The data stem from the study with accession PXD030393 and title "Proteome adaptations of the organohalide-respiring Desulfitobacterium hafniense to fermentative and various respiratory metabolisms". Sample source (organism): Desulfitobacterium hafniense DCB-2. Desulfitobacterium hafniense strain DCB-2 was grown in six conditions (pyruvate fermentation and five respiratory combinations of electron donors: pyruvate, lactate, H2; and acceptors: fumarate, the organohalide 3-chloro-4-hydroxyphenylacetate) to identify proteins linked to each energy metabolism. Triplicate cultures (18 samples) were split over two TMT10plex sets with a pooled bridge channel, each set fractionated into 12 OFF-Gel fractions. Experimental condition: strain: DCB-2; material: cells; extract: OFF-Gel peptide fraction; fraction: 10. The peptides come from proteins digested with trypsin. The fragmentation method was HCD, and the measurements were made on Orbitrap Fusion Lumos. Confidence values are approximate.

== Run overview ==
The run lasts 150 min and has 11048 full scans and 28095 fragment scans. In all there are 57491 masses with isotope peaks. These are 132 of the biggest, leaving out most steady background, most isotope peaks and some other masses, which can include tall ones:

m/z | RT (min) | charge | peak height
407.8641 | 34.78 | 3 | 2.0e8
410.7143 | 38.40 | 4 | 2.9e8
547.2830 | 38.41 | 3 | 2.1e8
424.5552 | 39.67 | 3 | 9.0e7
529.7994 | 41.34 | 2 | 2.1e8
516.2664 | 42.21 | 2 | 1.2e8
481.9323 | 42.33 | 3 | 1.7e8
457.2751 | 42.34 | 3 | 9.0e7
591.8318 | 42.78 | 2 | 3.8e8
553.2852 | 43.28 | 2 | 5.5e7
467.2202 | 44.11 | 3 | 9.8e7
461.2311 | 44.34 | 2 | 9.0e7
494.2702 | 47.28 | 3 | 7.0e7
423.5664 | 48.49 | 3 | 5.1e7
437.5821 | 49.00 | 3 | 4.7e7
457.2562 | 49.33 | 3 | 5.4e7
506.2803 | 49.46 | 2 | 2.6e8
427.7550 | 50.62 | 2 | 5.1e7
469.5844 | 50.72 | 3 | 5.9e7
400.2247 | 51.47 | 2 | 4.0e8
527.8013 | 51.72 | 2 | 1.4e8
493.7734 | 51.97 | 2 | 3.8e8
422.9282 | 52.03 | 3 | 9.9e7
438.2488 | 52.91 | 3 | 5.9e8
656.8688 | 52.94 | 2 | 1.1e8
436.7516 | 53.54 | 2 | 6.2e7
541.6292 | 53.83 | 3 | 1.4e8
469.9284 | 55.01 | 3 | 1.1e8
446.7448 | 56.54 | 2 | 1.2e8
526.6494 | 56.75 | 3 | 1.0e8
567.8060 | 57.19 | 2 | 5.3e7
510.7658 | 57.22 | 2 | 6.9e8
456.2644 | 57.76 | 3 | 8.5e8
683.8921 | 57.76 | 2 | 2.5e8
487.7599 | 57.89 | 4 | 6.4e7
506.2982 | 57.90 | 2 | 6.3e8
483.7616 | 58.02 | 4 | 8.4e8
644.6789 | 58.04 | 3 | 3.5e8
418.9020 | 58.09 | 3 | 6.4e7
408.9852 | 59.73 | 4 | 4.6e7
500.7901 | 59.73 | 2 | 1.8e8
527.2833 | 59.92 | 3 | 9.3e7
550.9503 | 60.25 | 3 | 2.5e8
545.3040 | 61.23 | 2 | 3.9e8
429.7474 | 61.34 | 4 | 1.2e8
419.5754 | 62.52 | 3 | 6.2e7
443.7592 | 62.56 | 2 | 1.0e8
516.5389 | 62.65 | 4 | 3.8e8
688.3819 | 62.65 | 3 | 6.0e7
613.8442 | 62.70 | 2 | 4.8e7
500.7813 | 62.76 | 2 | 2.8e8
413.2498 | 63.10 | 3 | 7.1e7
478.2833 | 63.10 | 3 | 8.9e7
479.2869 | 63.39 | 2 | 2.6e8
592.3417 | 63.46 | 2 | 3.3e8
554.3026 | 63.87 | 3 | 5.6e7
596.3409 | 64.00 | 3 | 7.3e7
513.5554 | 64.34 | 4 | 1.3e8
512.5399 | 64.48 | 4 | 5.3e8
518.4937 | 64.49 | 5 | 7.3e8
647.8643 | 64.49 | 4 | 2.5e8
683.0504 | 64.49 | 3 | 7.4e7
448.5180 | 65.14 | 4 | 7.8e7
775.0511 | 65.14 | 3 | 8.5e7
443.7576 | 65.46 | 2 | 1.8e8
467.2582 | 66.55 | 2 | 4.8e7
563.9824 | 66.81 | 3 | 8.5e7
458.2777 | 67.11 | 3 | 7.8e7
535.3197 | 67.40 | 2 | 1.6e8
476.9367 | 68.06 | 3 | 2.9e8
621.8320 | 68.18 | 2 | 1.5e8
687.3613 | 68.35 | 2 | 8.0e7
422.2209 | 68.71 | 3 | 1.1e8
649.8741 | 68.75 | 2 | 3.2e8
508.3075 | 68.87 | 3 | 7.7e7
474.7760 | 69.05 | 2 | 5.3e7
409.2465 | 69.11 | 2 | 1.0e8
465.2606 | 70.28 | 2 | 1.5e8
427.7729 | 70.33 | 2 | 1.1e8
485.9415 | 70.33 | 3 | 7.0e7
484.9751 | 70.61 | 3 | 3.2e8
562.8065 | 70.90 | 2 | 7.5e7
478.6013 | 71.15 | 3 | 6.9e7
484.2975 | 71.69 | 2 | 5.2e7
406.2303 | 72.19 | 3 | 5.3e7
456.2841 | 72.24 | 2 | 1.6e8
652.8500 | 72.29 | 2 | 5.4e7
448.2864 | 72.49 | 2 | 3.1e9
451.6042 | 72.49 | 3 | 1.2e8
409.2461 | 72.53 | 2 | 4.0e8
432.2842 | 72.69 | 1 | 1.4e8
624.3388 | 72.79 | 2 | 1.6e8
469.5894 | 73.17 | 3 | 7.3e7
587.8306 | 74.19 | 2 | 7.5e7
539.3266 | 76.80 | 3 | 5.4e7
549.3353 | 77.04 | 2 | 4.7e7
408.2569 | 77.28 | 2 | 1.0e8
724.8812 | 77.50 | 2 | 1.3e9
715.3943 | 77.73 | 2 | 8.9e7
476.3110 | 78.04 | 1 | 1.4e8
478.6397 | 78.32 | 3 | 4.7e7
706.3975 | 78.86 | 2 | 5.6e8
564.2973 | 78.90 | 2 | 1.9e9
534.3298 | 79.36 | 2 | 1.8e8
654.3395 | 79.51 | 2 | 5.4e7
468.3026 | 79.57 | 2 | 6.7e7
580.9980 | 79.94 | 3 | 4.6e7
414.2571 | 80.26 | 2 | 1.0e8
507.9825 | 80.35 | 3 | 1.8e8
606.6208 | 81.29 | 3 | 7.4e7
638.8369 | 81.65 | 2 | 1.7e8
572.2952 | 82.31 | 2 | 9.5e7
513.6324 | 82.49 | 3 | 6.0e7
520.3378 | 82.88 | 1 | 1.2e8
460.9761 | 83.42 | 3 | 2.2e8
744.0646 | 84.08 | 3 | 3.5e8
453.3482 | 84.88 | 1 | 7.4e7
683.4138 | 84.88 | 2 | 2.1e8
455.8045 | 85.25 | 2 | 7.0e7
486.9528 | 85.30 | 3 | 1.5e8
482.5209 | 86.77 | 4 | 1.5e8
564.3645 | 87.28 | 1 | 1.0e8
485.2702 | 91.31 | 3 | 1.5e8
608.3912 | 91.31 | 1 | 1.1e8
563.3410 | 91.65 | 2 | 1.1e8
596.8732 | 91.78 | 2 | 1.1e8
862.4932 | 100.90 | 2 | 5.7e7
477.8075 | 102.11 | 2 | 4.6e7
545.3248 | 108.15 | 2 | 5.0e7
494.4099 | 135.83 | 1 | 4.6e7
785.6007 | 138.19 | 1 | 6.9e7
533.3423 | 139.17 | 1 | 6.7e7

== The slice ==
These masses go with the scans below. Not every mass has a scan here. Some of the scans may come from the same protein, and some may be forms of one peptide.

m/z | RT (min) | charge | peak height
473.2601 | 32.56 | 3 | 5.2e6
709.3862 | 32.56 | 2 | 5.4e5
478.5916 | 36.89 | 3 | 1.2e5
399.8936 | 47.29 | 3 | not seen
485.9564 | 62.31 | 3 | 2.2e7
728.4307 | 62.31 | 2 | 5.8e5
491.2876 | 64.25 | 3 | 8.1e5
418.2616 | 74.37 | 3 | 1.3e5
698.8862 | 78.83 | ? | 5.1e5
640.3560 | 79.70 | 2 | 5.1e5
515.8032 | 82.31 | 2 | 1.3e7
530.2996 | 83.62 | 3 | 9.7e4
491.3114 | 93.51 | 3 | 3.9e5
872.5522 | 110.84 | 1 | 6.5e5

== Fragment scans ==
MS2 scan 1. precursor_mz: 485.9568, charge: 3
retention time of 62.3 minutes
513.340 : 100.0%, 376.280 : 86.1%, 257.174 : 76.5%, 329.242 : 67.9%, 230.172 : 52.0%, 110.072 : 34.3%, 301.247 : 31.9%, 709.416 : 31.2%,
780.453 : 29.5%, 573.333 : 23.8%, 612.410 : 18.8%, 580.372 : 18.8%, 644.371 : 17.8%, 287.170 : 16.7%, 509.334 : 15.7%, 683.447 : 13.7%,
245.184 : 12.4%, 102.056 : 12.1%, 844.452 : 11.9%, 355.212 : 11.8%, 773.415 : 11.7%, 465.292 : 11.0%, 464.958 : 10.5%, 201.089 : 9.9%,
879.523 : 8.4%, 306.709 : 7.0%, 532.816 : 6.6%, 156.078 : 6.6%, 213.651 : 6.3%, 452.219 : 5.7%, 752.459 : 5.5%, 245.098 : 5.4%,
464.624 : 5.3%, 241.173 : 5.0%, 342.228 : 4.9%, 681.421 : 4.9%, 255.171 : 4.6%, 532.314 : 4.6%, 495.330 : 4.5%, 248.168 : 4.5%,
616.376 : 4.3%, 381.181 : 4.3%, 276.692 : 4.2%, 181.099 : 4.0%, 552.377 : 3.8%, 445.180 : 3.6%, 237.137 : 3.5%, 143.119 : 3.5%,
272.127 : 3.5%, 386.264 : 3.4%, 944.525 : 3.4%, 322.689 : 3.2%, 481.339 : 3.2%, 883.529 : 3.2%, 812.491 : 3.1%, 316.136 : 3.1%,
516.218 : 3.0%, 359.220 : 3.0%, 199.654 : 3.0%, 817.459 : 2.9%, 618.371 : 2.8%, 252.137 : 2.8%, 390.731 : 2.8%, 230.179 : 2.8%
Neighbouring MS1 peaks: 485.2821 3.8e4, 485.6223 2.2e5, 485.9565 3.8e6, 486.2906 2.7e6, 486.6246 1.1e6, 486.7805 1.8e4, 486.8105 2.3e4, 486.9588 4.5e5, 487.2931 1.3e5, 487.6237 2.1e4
Top candidate: (+229.16)-VPM(+15.99)AEAVHK(+229.16)
Chance of being right: 99%
From: ATP-dependent 6-phosphofructokinase (pfkA, B8FUE2)
Interpreted peaks: 376.280 y(1), 513.340 y(2), 257.174 y(2) 2+, 612.410 y(3), 306.709 y(3) 2+, 683.447 y(4), 342.228 y(4) 2+, 812.491 y(5), 883.529 y(6), 329.242 b(1), 573.333 b(3), 644.371 b(4), 773.415 b(5), 844.452 b(6), 495.330 y(2)-H2O, 509.334 b(3)-CH4SO, 580.372 b(4)-CH4SO, 709.416 b(5)-CH4SO, 780.453 b(6)-CH4SO, 879.523 b(7)-CH4SO, 301.247 a(1), 616.376 a(4), 464.624 prec-CH4SO 3+, 201.089 AE internal, 237.137 VH internal, 245.098 PM(+15.99) internal, 272.127 AEA internal, 316.136 PM(+15.99)A internal, 445.180 PM(+15.99)AE internal, 516.218 PM(+15.99)AEA internal, 102.056 imm E, 110.072 imm H, 230.172 whole tag

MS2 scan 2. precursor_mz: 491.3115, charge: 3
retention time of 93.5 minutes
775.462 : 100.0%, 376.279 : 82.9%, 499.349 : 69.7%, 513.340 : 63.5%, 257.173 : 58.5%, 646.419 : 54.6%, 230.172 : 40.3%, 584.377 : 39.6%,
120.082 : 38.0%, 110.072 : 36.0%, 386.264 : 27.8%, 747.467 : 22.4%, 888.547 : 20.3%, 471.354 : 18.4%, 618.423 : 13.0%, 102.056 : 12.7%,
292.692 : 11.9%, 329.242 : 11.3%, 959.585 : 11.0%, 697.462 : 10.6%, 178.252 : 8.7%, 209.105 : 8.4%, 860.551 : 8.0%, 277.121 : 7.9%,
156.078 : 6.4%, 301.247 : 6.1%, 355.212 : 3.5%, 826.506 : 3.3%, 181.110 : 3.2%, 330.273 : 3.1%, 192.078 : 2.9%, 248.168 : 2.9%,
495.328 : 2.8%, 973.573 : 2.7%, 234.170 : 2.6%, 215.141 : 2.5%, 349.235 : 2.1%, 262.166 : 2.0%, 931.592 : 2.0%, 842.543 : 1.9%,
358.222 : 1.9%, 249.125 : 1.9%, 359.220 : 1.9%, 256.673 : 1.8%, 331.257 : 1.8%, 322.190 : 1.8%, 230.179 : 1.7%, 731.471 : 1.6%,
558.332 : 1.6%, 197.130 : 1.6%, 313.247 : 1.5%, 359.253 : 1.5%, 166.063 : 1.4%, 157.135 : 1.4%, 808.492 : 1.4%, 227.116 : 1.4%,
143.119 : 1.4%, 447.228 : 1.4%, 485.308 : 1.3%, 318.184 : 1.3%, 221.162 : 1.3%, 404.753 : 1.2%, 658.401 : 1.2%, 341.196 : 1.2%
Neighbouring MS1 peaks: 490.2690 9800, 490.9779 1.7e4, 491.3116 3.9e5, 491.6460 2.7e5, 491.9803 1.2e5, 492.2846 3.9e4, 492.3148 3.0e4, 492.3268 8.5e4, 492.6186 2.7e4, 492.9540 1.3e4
Top candidate: (+229.16)-VGLFELAHK(+229.16)
Chance of being right: 99%
From: Putative sigma54 specific transcriptional regulator (Dhaf_1966, B8FR91)
Interpreted peaks: 376.279 y(1), 513.340 y(2), 257.173 y(2) 2+, 584.377 y(3), 292.692 y(3) 2+, 697.462 y(4), 349.235 y(4) 2+, 826.506 y(5), 973.573 y(6), 329.242 b(1), 386.264 b(2), 499.349 b(3), 646.419 b(4), 775.462 b(5), 888.547 b(6), 959.585 b(7), 359.253 y(1)-NH3, 495.328 y(2)-H2O, 808.492 y(5)-H2O, 404.753 y(5)-H2O 2+, 301.247 a(1), 471.354 a(3), 618.423 a(4), 747.467 a(5), 860.551 a(6), 931.592 a(7), 485.308 prec-H2O 3+, 181.110 AH-CO internal, 209.105 AH internal, 249.125 FE-CO internal, 277.121 FE internal, 318.184 GLF internal, 322.190 LAH internal, 447.228 GLFE internal, 102.056 imm E, 110.072 imm H, 120.082 imm F, 230.172 whole tag

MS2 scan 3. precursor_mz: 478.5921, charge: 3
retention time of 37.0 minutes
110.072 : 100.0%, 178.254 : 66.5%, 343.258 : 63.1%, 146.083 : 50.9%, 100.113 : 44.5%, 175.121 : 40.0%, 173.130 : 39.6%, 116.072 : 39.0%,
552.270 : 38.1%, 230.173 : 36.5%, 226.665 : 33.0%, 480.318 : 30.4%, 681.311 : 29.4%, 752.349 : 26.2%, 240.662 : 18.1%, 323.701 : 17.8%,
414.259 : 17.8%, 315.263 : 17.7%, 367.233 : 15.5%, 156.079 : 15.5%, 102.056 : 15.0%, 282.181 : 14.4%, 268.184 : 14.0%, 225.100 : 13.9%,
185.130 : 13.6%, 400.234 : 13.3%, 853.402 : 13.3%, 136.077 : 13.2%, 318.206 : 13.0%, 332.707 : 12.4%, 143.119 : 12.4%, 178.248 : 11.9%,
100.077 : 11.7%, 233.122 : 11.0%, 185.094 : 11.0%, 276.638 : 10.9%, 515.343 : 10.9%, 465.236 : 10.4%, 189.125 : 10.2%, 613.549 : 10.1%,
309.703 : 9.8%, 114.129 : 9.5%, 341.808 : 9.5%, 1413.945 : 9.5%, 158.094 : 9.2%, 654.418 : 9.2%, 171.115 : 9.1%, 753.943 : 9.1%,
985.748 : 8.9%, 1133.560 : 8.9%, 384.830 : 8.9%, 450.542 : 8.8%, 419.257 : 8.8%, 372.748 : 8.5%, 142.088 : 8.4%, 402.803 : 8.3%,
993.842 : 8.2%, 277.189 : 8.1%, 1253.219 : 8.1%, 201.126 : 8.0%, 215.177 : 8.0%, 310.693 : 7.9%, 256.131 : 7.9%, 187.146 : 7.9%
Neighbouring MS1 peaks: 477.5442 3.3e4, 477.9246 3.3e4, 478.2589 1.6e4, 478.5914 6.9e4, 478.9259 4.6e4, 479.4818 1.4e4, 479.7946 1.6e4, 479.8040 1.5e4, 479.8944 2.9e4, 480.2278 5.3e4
Top candidate: (+229.16)-LHTTAESH(+15.99)HR
Chance of being right: 40%
Also possible: (+229.16)-LHTTAESHH(+15.99)R [35%]
Localization is not certain.
From: ATP-dependent 6-phosphofructokinase (pfkA, B8FUE2), if the peptide is right
Interpreted peaks for the first candidate: 175.121 y(1), 465.236 y(3), 233.122 y(3) 2+, 552.270 y(4), 276.638 y(4) 2+, 681.311 y(5), 752.349 y(6), 853.402 y(7), 343.258 b(1), 480.318 b(2), 240.662 b(2) 2+, 158.094 y(1)-NH3, 282.181 b(3)-H2O 2+, 332.707 b(4)-H2O 2+, 315.263 a(1), 102.056 imm E, 110.072 imm H, 230.173 whole tag

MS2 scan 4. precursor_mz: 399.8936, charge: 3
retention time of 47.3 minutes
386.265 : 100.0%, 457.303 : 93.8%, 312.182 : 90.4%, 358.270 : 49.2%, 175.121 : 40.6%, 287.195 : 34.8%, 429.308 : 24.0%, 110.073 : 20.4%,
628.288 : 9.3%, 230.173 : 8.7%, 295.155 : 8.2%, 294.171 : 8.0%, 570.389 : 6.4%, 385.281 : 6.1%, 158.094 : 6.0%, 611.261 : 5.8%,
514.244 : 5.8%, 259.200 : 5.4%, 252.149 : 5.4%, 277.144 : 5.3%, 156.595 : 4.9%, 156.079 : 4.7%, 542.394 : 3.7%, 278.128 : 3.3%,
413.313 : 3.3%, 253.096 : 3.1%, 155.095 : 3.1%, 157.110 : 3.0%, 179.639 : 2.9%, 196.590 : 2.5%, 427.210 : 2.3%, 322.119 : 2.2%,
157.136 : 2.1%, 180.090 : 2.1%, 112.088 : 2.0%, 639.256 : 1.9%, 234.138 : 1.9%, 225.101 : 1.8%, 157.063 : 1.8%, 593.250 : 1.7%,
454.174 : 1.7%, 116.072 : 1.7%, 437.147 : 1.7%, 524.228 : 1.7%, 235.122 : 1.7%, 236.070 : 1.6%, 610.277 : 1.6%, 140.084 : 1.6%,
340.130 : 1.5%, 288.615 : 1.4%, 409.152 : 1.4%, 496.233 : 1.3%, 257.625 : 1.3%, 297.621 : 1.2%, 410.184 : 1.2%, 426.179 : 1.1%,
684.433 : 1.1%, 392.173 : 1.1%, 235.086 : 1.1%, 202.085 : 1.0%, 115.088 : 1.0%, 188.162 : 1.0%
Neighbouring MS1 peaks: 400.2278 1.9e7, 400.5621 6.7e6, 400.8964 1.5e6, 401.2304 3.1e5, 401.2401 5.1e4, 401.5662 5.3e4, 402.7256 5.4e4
Top candidate: (+229.16)-GVAINSDHR
Chance of being right: 99%
From: Protein-arginine kinase (mcsB, B8G1T2)
Interpreted peaks: 175.121 y(1), 312.182 y(2), 156.595 y(2) 2+, 427.210 y(3), 514.244 y(4), 257.625 y(4) 2+, 628.288 y(5), 287.195 b(1), 386.265 b(2), 457.303 b(3), 570.389 b(4), 684.433 b(5), 157.110 y(1)-H2O, 158.094 y(1)-NH3, 294.171 y(2)-H2O, 295.155 y(2)-NH3, 410.184 y(3)-NH3, 496.233 y(4)-H2O, 610.277 y(5)-H2O, 611.261 y(5)-NH3, 259.200 a(1), 358.270 a(2), 429.308 a(3), 542.394 a(4), 202.085 NS internal, 225.101 DH-CO internal, 253.096 DH internal, 322.119 SDH-H2O internal, 340.130 SDH internal, 454.174 NSDH internal, 110.073 imm H, 112.088 imm R-NH3, 230.173 whole tag

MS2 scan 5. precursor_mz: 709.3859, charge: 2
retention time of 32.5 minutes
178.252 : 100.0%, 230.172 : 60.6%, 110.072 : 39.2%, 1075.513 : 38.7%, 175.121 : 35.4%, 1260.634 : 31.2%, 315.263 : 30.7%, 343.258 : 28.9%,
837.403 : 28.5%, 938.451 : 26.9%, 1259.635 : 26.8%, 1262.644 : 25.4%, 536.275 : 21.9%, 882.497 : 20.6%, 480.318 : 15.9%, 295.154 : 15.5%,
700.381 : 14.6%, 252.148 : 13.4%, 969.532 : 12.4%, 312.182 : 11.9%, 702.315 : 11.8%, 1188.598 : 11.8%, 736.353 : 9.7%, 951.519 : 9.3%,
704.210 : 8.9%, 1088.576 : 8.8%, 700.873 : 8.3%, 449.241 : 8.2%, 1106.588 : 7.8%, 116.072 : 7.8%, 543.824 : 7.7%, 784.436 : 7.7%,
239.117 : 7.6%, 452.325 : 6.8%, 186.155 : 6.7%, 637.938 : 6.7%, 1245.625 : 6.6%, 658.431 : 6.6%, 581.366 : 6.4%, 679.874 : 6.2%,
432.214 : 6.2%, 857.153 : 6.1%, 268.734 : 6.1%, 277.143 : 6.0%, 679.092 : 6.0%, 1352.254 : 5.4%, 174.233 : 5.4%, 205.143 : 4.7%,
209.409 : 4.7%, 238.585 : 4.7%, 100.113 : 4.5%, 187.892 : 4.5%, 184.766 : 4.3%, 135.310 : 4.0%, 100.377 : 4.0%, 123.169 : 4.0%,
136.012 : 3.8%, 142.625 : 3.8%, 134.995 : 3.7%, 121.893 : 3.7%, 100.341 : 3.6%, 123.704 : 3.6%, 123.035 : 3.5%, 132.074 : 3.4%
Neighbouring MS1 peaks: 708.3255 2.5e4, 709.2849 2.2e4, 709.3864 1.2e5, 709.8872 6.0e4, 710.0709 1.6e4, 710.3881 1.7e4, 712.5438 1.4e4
Top candidate: (+229.16)-LHTTAESHHR
Chance of being right: 99%
From: ATP-dependent 6-phosphofructokinase (pfkA, B8FUE2)
Interpreted peaks: 175.121 y(1), 312.182 y(2), 449.241 y(3), 536.275 y(4), 736.353 y(6), 837.403 y(7), 938.451 y(8), 1075.513 y(9), 343.258 b(1), 480.318 b(2), 581.366 b(3), 882.497 b(6), 969.532 b(7), 1106.588 b(8), 295.154 y(2)-NH3, 432.214 y(3)-NH3, 951.519 b(7)-H2O, 1088.576 b(8)-H2O, 315.263 a(1), 452.325 a(2), 700.381 prec-H2O 2+, 700.873 prec-NH3 2+, 239.117 HT internal, 110.072 imm H, 230.172 whole tag

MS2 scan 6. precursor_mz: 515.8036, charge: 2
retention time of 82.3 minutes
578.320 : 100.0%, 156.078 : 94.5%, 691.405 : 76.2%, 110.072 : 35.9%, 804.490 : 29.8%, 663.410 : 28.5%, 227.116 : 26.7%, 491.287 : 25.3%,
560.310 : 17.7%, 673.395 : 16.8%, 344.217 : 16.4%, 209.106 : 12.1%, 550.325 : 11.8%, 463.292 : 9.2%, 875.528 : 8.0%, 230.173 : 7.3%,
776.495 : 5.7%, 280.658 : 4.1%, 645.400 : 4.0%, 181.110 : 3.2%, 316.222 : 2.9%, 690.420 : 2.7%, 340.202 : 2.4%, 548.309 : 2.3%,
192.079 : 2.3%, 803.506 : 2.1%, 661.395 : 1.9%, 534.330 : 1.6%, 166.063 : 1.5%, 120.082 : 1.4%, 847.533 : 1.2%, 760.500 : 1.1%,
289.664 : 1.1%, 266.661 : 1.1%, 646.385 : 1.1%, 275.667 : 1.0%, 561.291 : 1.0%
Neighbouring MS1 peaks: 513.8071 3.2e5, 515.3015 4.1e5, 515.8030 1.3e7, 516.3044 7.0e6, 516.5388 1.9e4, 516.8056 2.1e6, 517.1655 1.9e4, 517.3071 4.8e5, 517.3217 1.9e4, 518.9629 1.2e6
Top candidate: (+229.16)-NFSIIAH
Chance of being right: 99%
From: Elongation factor 4 (lepA, B8FUP2)
Interpreted peaks: 156.078 y(1), 227.116 y(2), 340.202 y(3), 344.217 b(1), 491.287 b(2), 578.320 b(3), 691.405 b(4), 804.490 b(5), 875.528 b(6), 209.106 y(2)-H2O, 560.310 b(3)-H2O, 561.291 b(3)-NH3, 673.395 b(4)-H2O, 316.222 a(1), 463.292 a(2), 550.325 a(3), 663.410 a(4), 776.495 a(5), 847.533 a(6), 110.072 imm H, 120.082 imm F, 230.173 whole tag

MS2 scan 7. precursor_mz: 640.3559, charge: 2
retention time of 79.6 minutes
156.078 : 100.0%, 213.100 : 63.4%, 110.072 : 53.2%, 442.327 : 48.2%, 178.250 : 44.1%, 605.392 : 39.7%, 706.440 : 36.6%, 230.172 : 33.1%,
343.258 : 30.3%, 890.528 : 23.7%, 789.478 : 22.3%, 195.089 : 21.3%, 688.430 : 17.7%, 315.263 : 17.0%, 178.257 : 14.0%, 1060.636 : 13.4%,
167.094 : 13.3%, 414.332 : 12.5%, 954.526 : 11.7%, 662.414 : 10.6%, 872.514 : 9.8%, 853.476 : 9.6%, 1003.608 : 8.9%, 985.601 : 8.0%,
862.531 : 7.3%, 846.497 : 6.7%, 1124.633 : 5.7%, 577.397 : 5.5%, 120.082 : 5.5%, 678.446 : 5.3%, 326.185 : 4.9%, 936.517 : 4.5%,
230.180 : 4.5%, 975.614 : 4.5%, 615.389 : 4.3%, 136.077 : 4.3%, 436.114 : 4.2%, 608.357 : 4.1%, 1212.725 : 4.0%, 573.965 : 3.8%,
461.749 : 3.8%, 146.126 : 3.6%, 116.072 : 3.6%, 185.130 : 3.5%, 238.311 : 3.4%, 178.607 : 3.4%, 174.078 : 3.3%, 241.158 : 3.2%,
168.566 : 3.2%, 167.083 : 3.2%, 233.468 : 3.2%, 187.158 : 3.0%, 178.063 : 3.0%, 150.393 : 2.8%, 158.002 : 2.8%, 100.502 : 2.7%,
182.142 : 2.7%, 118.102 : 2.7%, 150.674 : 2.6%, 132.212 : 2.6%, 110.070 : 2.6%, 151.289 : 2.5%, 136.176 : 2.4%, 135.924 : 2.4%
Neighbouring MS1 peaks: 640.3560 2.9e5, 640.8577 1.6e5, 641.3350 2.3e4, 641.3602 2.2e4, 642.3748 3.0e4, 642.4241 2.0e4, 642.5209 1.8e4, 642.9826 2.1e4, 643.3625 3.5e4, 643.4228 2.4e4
Top candidate: (+229.16)-IVYTM(+15.99)TLGH
Chance of being right: 99%
From: Putative sigma54 specific transcriptional regulator (Dhaf_1966, B8FR91)
Interpreted peaks: 156.078 y(1), 213.100 y(2), 326.185 y(3), 343.258 b(1), 442.327 b(2), 605.392 b(3), 706.440 b(4), 853.476 b(5), 954.526 b(6), 1124.633 b(8), 195.089 y(2)-H2O, 688.430 b(4)-H2O, 789.478 b(5)-CH4SO, 890.528 b(6)-CH4SO, 936.517 b(6)-H2O, 1003.608 b(7)-CH4SO, 1060.636 b(8)-CH4SO, 315.263 a(1), 414.332 a(2), 577.397 a(3), 678.446 a(4), 608.357 prec-CH4SO 2+, 110.072 imm H, 136.077 imm Y, 230.172 whole tag

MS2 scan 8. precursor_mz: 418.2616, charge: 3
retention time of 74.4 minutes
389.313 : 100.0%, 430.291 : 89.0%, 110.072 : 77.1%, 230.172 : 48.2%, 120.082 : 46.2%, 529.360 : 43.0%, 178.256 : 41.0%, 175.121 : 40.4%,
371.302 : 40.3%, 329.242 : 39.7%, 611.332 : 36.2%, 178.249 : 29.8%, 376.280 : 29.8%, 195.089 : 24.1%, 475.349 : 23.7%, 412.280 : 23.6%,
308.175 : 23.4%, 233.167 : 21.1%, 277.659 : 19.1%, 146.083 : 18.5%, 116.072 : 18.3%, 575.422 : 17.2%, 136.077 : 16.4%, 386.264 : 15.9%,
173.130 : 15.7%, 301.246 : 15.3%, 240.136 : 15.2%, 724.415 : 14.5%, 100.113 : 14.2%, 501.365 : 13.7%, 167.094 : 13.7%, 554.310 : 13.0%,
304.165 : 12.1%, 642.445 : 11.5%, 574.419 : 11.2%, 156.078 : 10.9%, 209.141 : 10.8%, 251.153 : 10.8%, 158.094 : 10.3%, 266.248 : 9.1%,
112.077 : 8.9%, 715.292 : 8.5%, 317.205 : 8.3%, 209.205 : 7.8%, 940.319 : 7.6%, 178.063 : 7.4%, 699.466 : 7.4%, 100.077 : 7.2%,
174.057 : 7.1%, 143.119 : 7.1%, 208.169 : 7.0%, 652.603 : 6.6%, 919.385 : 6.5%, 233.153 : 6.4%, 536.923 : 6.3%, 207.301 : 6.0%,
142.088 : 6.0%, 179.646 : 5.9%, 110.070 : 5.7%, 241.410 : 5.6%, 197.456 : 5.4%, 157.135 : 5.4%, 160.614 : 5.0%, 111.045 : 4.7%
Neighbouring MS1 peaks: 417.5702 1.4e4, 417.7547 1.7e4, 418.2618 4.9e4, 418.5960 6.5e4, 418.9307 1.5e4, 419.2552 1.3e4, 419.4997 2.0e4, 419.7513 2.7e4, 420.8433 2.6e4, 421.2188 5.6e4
Top candidate: (+229.16)-VTVLGHLQ(+0.98)R
Chance of being right: 99%
From: ATP-dependent 6-phosphofructokinase (pfkA, B8FUE2)
Interpreted peaks: 175.121 y(1), 304.165 y(2), 554.310 y(4), 277.659 y(4) 2+, 611.332 y(5), 724.415 y(6), 329.242 b(1), 430.291 b(2), 529.360 b(3), 642.445 b(4), 699.466 b(5), 158.094 y(1)-NH3, 412.280 b(2)-H2O, 301.246 a(1), 501.365 a(3), 308.175 LGH internal, 110.072 imm H, 230.172 whole tag

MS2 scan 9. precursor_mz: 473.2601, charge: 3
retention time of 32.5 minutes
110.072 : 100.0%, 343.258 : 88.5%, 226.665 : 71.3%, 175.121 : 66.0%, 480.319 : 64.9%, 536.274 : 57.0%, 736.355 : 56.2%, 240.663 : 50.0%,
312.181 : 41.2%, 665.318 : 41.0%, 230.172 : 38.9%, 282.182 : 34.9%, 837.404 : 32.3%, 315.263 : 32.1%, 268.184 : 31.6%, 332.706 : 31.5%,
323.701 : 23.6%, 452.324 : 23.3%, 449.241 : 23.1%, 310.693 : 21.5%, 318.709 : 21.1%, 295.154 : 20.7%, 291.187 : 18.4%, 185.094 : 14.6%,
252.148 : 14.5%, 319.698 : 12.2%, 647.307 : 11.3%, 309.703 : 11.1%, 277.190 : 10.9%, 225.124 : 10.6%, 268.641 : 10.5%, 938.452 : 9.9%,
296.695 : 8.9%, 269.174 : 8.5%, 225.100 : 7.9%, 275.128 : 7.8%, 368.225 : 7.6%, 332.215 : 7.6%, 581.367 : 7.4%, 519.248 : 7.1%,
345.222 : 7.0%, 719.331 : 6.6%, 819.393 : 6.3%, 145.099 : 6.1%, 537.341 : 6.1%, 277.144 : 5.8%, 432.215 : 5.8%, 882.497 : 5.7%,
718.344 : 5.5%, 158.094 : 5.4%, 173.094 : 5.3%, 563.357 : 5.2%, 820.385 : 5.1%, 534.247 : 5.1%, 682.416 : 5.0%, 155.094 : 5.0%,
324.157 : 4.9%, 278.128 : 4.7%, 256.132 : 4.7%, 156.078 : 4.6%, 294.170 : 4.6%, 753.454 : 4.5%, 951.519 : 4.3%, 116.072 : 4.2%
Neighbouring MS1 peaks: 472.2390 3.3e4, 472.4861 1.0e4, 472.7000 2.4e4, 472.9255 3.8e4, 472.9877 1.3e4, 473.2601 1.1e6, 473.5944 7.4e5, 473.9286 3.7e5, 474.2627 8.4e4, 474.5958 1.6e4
Same neutral mass as scan 5, at another charge and at about the same time. The peaks in common include that scan's b(6), y(1), y(2), y(3), y(4), y(6), y(7) and y(8).
Top candidate: (+229.16)-LHTTAESHHR
Chance of being right: 99%
From: ATP-dependent 6-phosphofructokinase (pfkA, B8FUE2)
Interpreted peaks: 175.121 y(1), 312.181 y(2), 449.241 y(3), 225.124 y(3) 2+, 536.274 y(4), 268.641 y(4) 2+, 665.318 y(5), 736.355 y(6), 837.404 y(7), 938.452 y(8), 343.258 b(1), 480.319 b(2), 240.663 b(2) 2+, 581.367 b(3), 291.187 b(3) 2+, 682.416 b(4), 753.454 b(5), 882.497 b(6), 158.094 y(1)-NH3, 294.170 y(2)-H2O, 295.154 y(2)-NH3, 432.215 y(3)-NH3, 519.248 y(4)-NH3, 647.307 y(5)-H2O, 324.157 y(5)-H2O 2+, 718.344 y(6)-H2O, 719.331 y(6)-NH3, 819.393 y(7)-H2O, 820.385 y(7)-NH3, 563.357 b(3)-H2O, 282.182 b(3)-H2O 2+, 332.706 b(4)-H2O 2+, 368.225 b(5)-H2O 2+, 951.519 b(7)-H2O, 315.263 a(1), 452.324 a(2), 145.099 TA-CO internal, 173.094 TA internal, 225.100 SH internal, 275.128 HH internal, 110.072 imm H, 230.172 whole tag

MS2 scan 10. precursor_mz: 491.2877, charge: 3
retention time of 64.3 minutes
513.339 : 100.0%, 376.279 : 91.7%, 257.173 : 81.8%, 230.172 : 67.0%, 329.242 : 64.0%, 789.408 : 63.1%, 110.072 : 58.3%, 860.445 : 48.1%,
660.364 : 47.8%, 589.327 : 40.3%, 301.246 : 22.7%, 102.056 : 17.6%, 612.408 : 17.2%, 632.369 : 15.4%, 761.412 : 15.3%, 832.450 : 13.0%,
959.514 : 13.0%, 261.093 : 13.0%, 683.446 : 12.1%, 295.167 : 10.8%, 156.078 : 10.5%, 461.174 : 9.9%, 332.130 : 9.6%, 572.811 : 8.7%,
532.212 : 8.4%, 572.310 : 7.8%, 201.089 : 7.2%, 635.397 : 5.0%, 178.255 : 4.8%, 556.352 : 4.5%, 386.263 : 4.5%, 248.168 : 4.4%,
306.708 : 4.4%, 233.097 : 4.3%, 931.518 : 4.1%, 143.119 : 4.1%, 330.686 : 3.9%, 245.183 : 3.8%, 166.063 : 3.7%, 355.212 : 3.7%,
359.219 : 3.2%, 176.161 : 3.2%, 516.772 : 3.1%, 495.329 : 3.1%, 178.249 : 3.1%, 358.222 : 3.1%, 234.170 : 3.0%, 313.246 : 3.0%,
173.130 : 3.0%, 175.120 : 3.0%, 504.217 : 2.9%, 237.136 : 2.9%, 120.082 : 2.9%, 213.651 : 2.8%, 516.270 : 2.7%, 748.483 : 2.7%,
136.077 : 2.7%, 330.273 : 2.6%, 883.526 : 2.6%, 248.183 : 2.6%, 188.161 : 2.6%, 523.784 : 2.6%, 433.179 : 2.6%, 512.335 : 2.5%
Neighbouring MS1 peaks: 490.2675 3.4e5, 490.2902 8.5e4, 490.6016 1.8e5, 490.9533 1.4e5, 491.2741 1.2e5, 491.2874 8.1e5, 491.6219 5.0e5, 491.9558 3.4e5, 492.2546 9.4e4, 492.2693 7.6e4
Relative to scan 1, the neutral mass is about 15.99 Da heavier. Recurring here: that scan's b(1), y(1), y(2), y(2) 2+, y(3), y(3) 2+, y(4) and y(6). Moved by the same mass: scan 1's b(3) to 589.327, b(4) to 660.364, b(5) to 789.408, b(6) to 860.445.
Top candidate: (+229.16)-VPM(+31.99)AEAVHK(+229.16)
Chance of being right: 90%
From: ATP-dependent 6-phosphofructokinase (pfkA, B8FUE2)
Interpreted peaks: 376.279 y(1), 513.339 y(2), 257.173 y(2) 2+, 612.408 y(3), 306.708 y(3) 2+, 683.446 y(4), 883.526 y(6), 523.784 y(7) 2+, 572.310 y(8) 2+, 329.242 b(1), 589.327 b(3), 660.364 b(4), 789.408 b(5), 860.445 b(6), 959.514 b(7), 495.329 y(2)-H2O, 301.246 a(1), 632.369 a(4), 761.412 a(5), 832.450 a(6), 931.518 a(7), 201.089 AE internal, 233.097 PM(+31.99)-CO internal, 237.136 VH internal, 261.093 PM(+31.99) internal, 332.130 PM(+31.99)A internal, 461.174 PM(+31.99)AE internal, 532.212 PM(+31.99)AEA internal, 102.056 imm E, 110.072 imm H, 230.172 whole tag, 572.811 y(8) 2+ M+1

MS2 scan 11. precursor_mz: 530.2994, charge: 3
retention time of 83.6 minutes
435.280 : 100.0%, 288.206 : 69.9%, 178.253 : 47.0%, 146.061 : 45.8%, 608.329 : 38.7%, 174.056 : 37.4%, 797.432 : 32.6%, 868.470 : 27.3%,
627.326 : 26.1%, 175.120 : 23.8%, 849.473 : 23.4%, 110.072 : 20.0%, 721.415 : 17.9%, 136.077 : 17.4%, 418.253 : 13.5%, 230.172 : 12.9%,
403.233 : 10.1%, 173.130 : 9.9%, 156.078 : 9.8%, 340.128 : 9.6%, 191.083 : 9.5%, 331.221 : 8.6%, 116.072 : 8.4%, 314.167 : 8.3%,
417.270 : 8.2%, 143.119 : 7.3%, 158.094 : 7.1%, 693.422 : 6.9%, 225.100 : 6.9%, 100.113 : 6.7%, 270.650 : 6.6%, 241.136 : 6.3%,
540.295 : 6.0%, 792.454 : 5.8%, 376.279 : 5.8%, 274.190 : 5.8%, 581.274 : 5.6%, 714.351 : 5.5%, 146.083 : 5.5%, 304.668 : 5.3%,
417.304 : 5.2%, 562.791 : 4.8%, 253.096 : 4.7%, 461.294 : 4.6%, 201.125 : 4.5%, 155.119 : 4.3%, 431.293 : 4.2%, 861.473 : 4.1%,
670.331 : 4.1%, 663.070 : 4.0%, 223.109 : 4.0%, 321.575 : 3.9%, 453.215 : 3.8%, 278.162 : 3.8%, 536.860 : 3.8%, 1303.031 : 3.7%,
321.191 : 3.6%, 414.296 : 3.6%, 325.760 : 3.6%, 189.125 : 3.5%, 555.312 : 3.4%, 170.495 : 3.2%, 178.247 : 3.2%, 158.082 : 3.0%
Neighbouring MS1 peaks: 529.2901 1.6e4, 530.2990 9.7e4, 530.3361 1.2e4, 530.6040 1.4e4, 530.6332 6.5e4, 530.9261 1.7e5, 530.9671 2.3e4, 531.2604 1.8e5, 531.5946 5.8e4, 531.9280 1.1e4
Top candidate: (+229.16)-TSW(+3.99)IAGISHDIR
Chance of being right: 90%
From: histidine kinase (Dhaf_3868, B8FS96)
Interpreted peaks: 175.120 y(1), 288.206 y(2), 403.233 y(3), 540.295 y(4), 270.650 y(4) 2+, 627.326 y(5), 314.167 y(5) 2+, 797.432 y(7), 868.470 y(8), 331.221 b(1), 418.253 b(2), 608.329 b(3), 721.415 b(4), 792.454 b(5), 849.473 b(6), 158.094 y(1)-NH3, 693.422 a(4), 173.130 IS-CO internal, 201.125 IS internal, 225.100 SH internal, 253.096 HD internal, 340.128 SHD internal, 453.215 ISHD internal, 110.072 imm H, 230.172 whole tag

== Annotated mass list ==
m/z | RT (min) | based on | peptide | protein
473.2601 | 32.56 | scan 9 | (+229.16)-LHTTAESHHR | pfkA
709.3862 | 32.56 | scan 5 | (+229.16)-LHTTAESHHR | pfkA
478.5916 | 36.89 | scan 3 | (+229.16)-LHTTAESH(+15.99)HR (only a guess) | pfkA, if the peptide is right
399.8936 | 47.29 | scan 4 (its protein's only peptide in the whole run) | (+229.16)-GVAINSDHR | mcsB (rests on one peptide)
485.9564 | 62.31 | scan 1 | (+229.16)-VPM(+15.99)AEAVHK(+229.16) | pfkA
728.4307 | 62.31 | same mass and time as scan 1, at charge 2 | (+229.16)-VPM(+15.99)AEAVHK(+229.16) | pfkA
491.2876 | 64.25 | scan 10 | (+229.16)-VPM(+31.99)AEAVHK(+229.16) | pfkA
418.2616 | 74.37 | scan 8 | (+229.16)-VTVLGHLQ(+0.98)R | pfkA
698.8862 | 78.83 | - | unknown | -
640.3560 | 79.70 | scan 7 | (+229.16)-IVYTM(+15.99)TLGH | Putative sigma54 specific transcriptional regulator (B8FR91)
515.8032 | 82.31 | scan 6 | (+229.16)-NFSIIAH | lepA
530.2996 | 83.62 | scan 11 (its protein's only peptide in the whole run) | (+229.16)-TSW(+3.99)IAGISHDIR | histidine kinase (B8FS96) (rests on one peptide)
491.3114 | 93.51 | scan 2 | (+229.16)-VGLFELAHK(+229.16) | Putative sigma54 specific transcriptional regulator (B8FR91)
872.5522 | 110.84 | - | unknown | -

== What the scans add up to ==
- Scans 1, 5, 8, 9 and 10: 3 peptides of ATP-dependent 6-phosphofructokinase (pfkA, B8FUE2). These scans cover residues 178-187, 292-300 and 342-350 of its 373 residues. Scan 3 may belong here too.
- Scans 2 and 7: 2 peptides of Putative sigma54 specific transcriptional regulator (Dhaf_1966, B8FR91). These scans cover residues 4-12 and 408-416 of its 628 residues.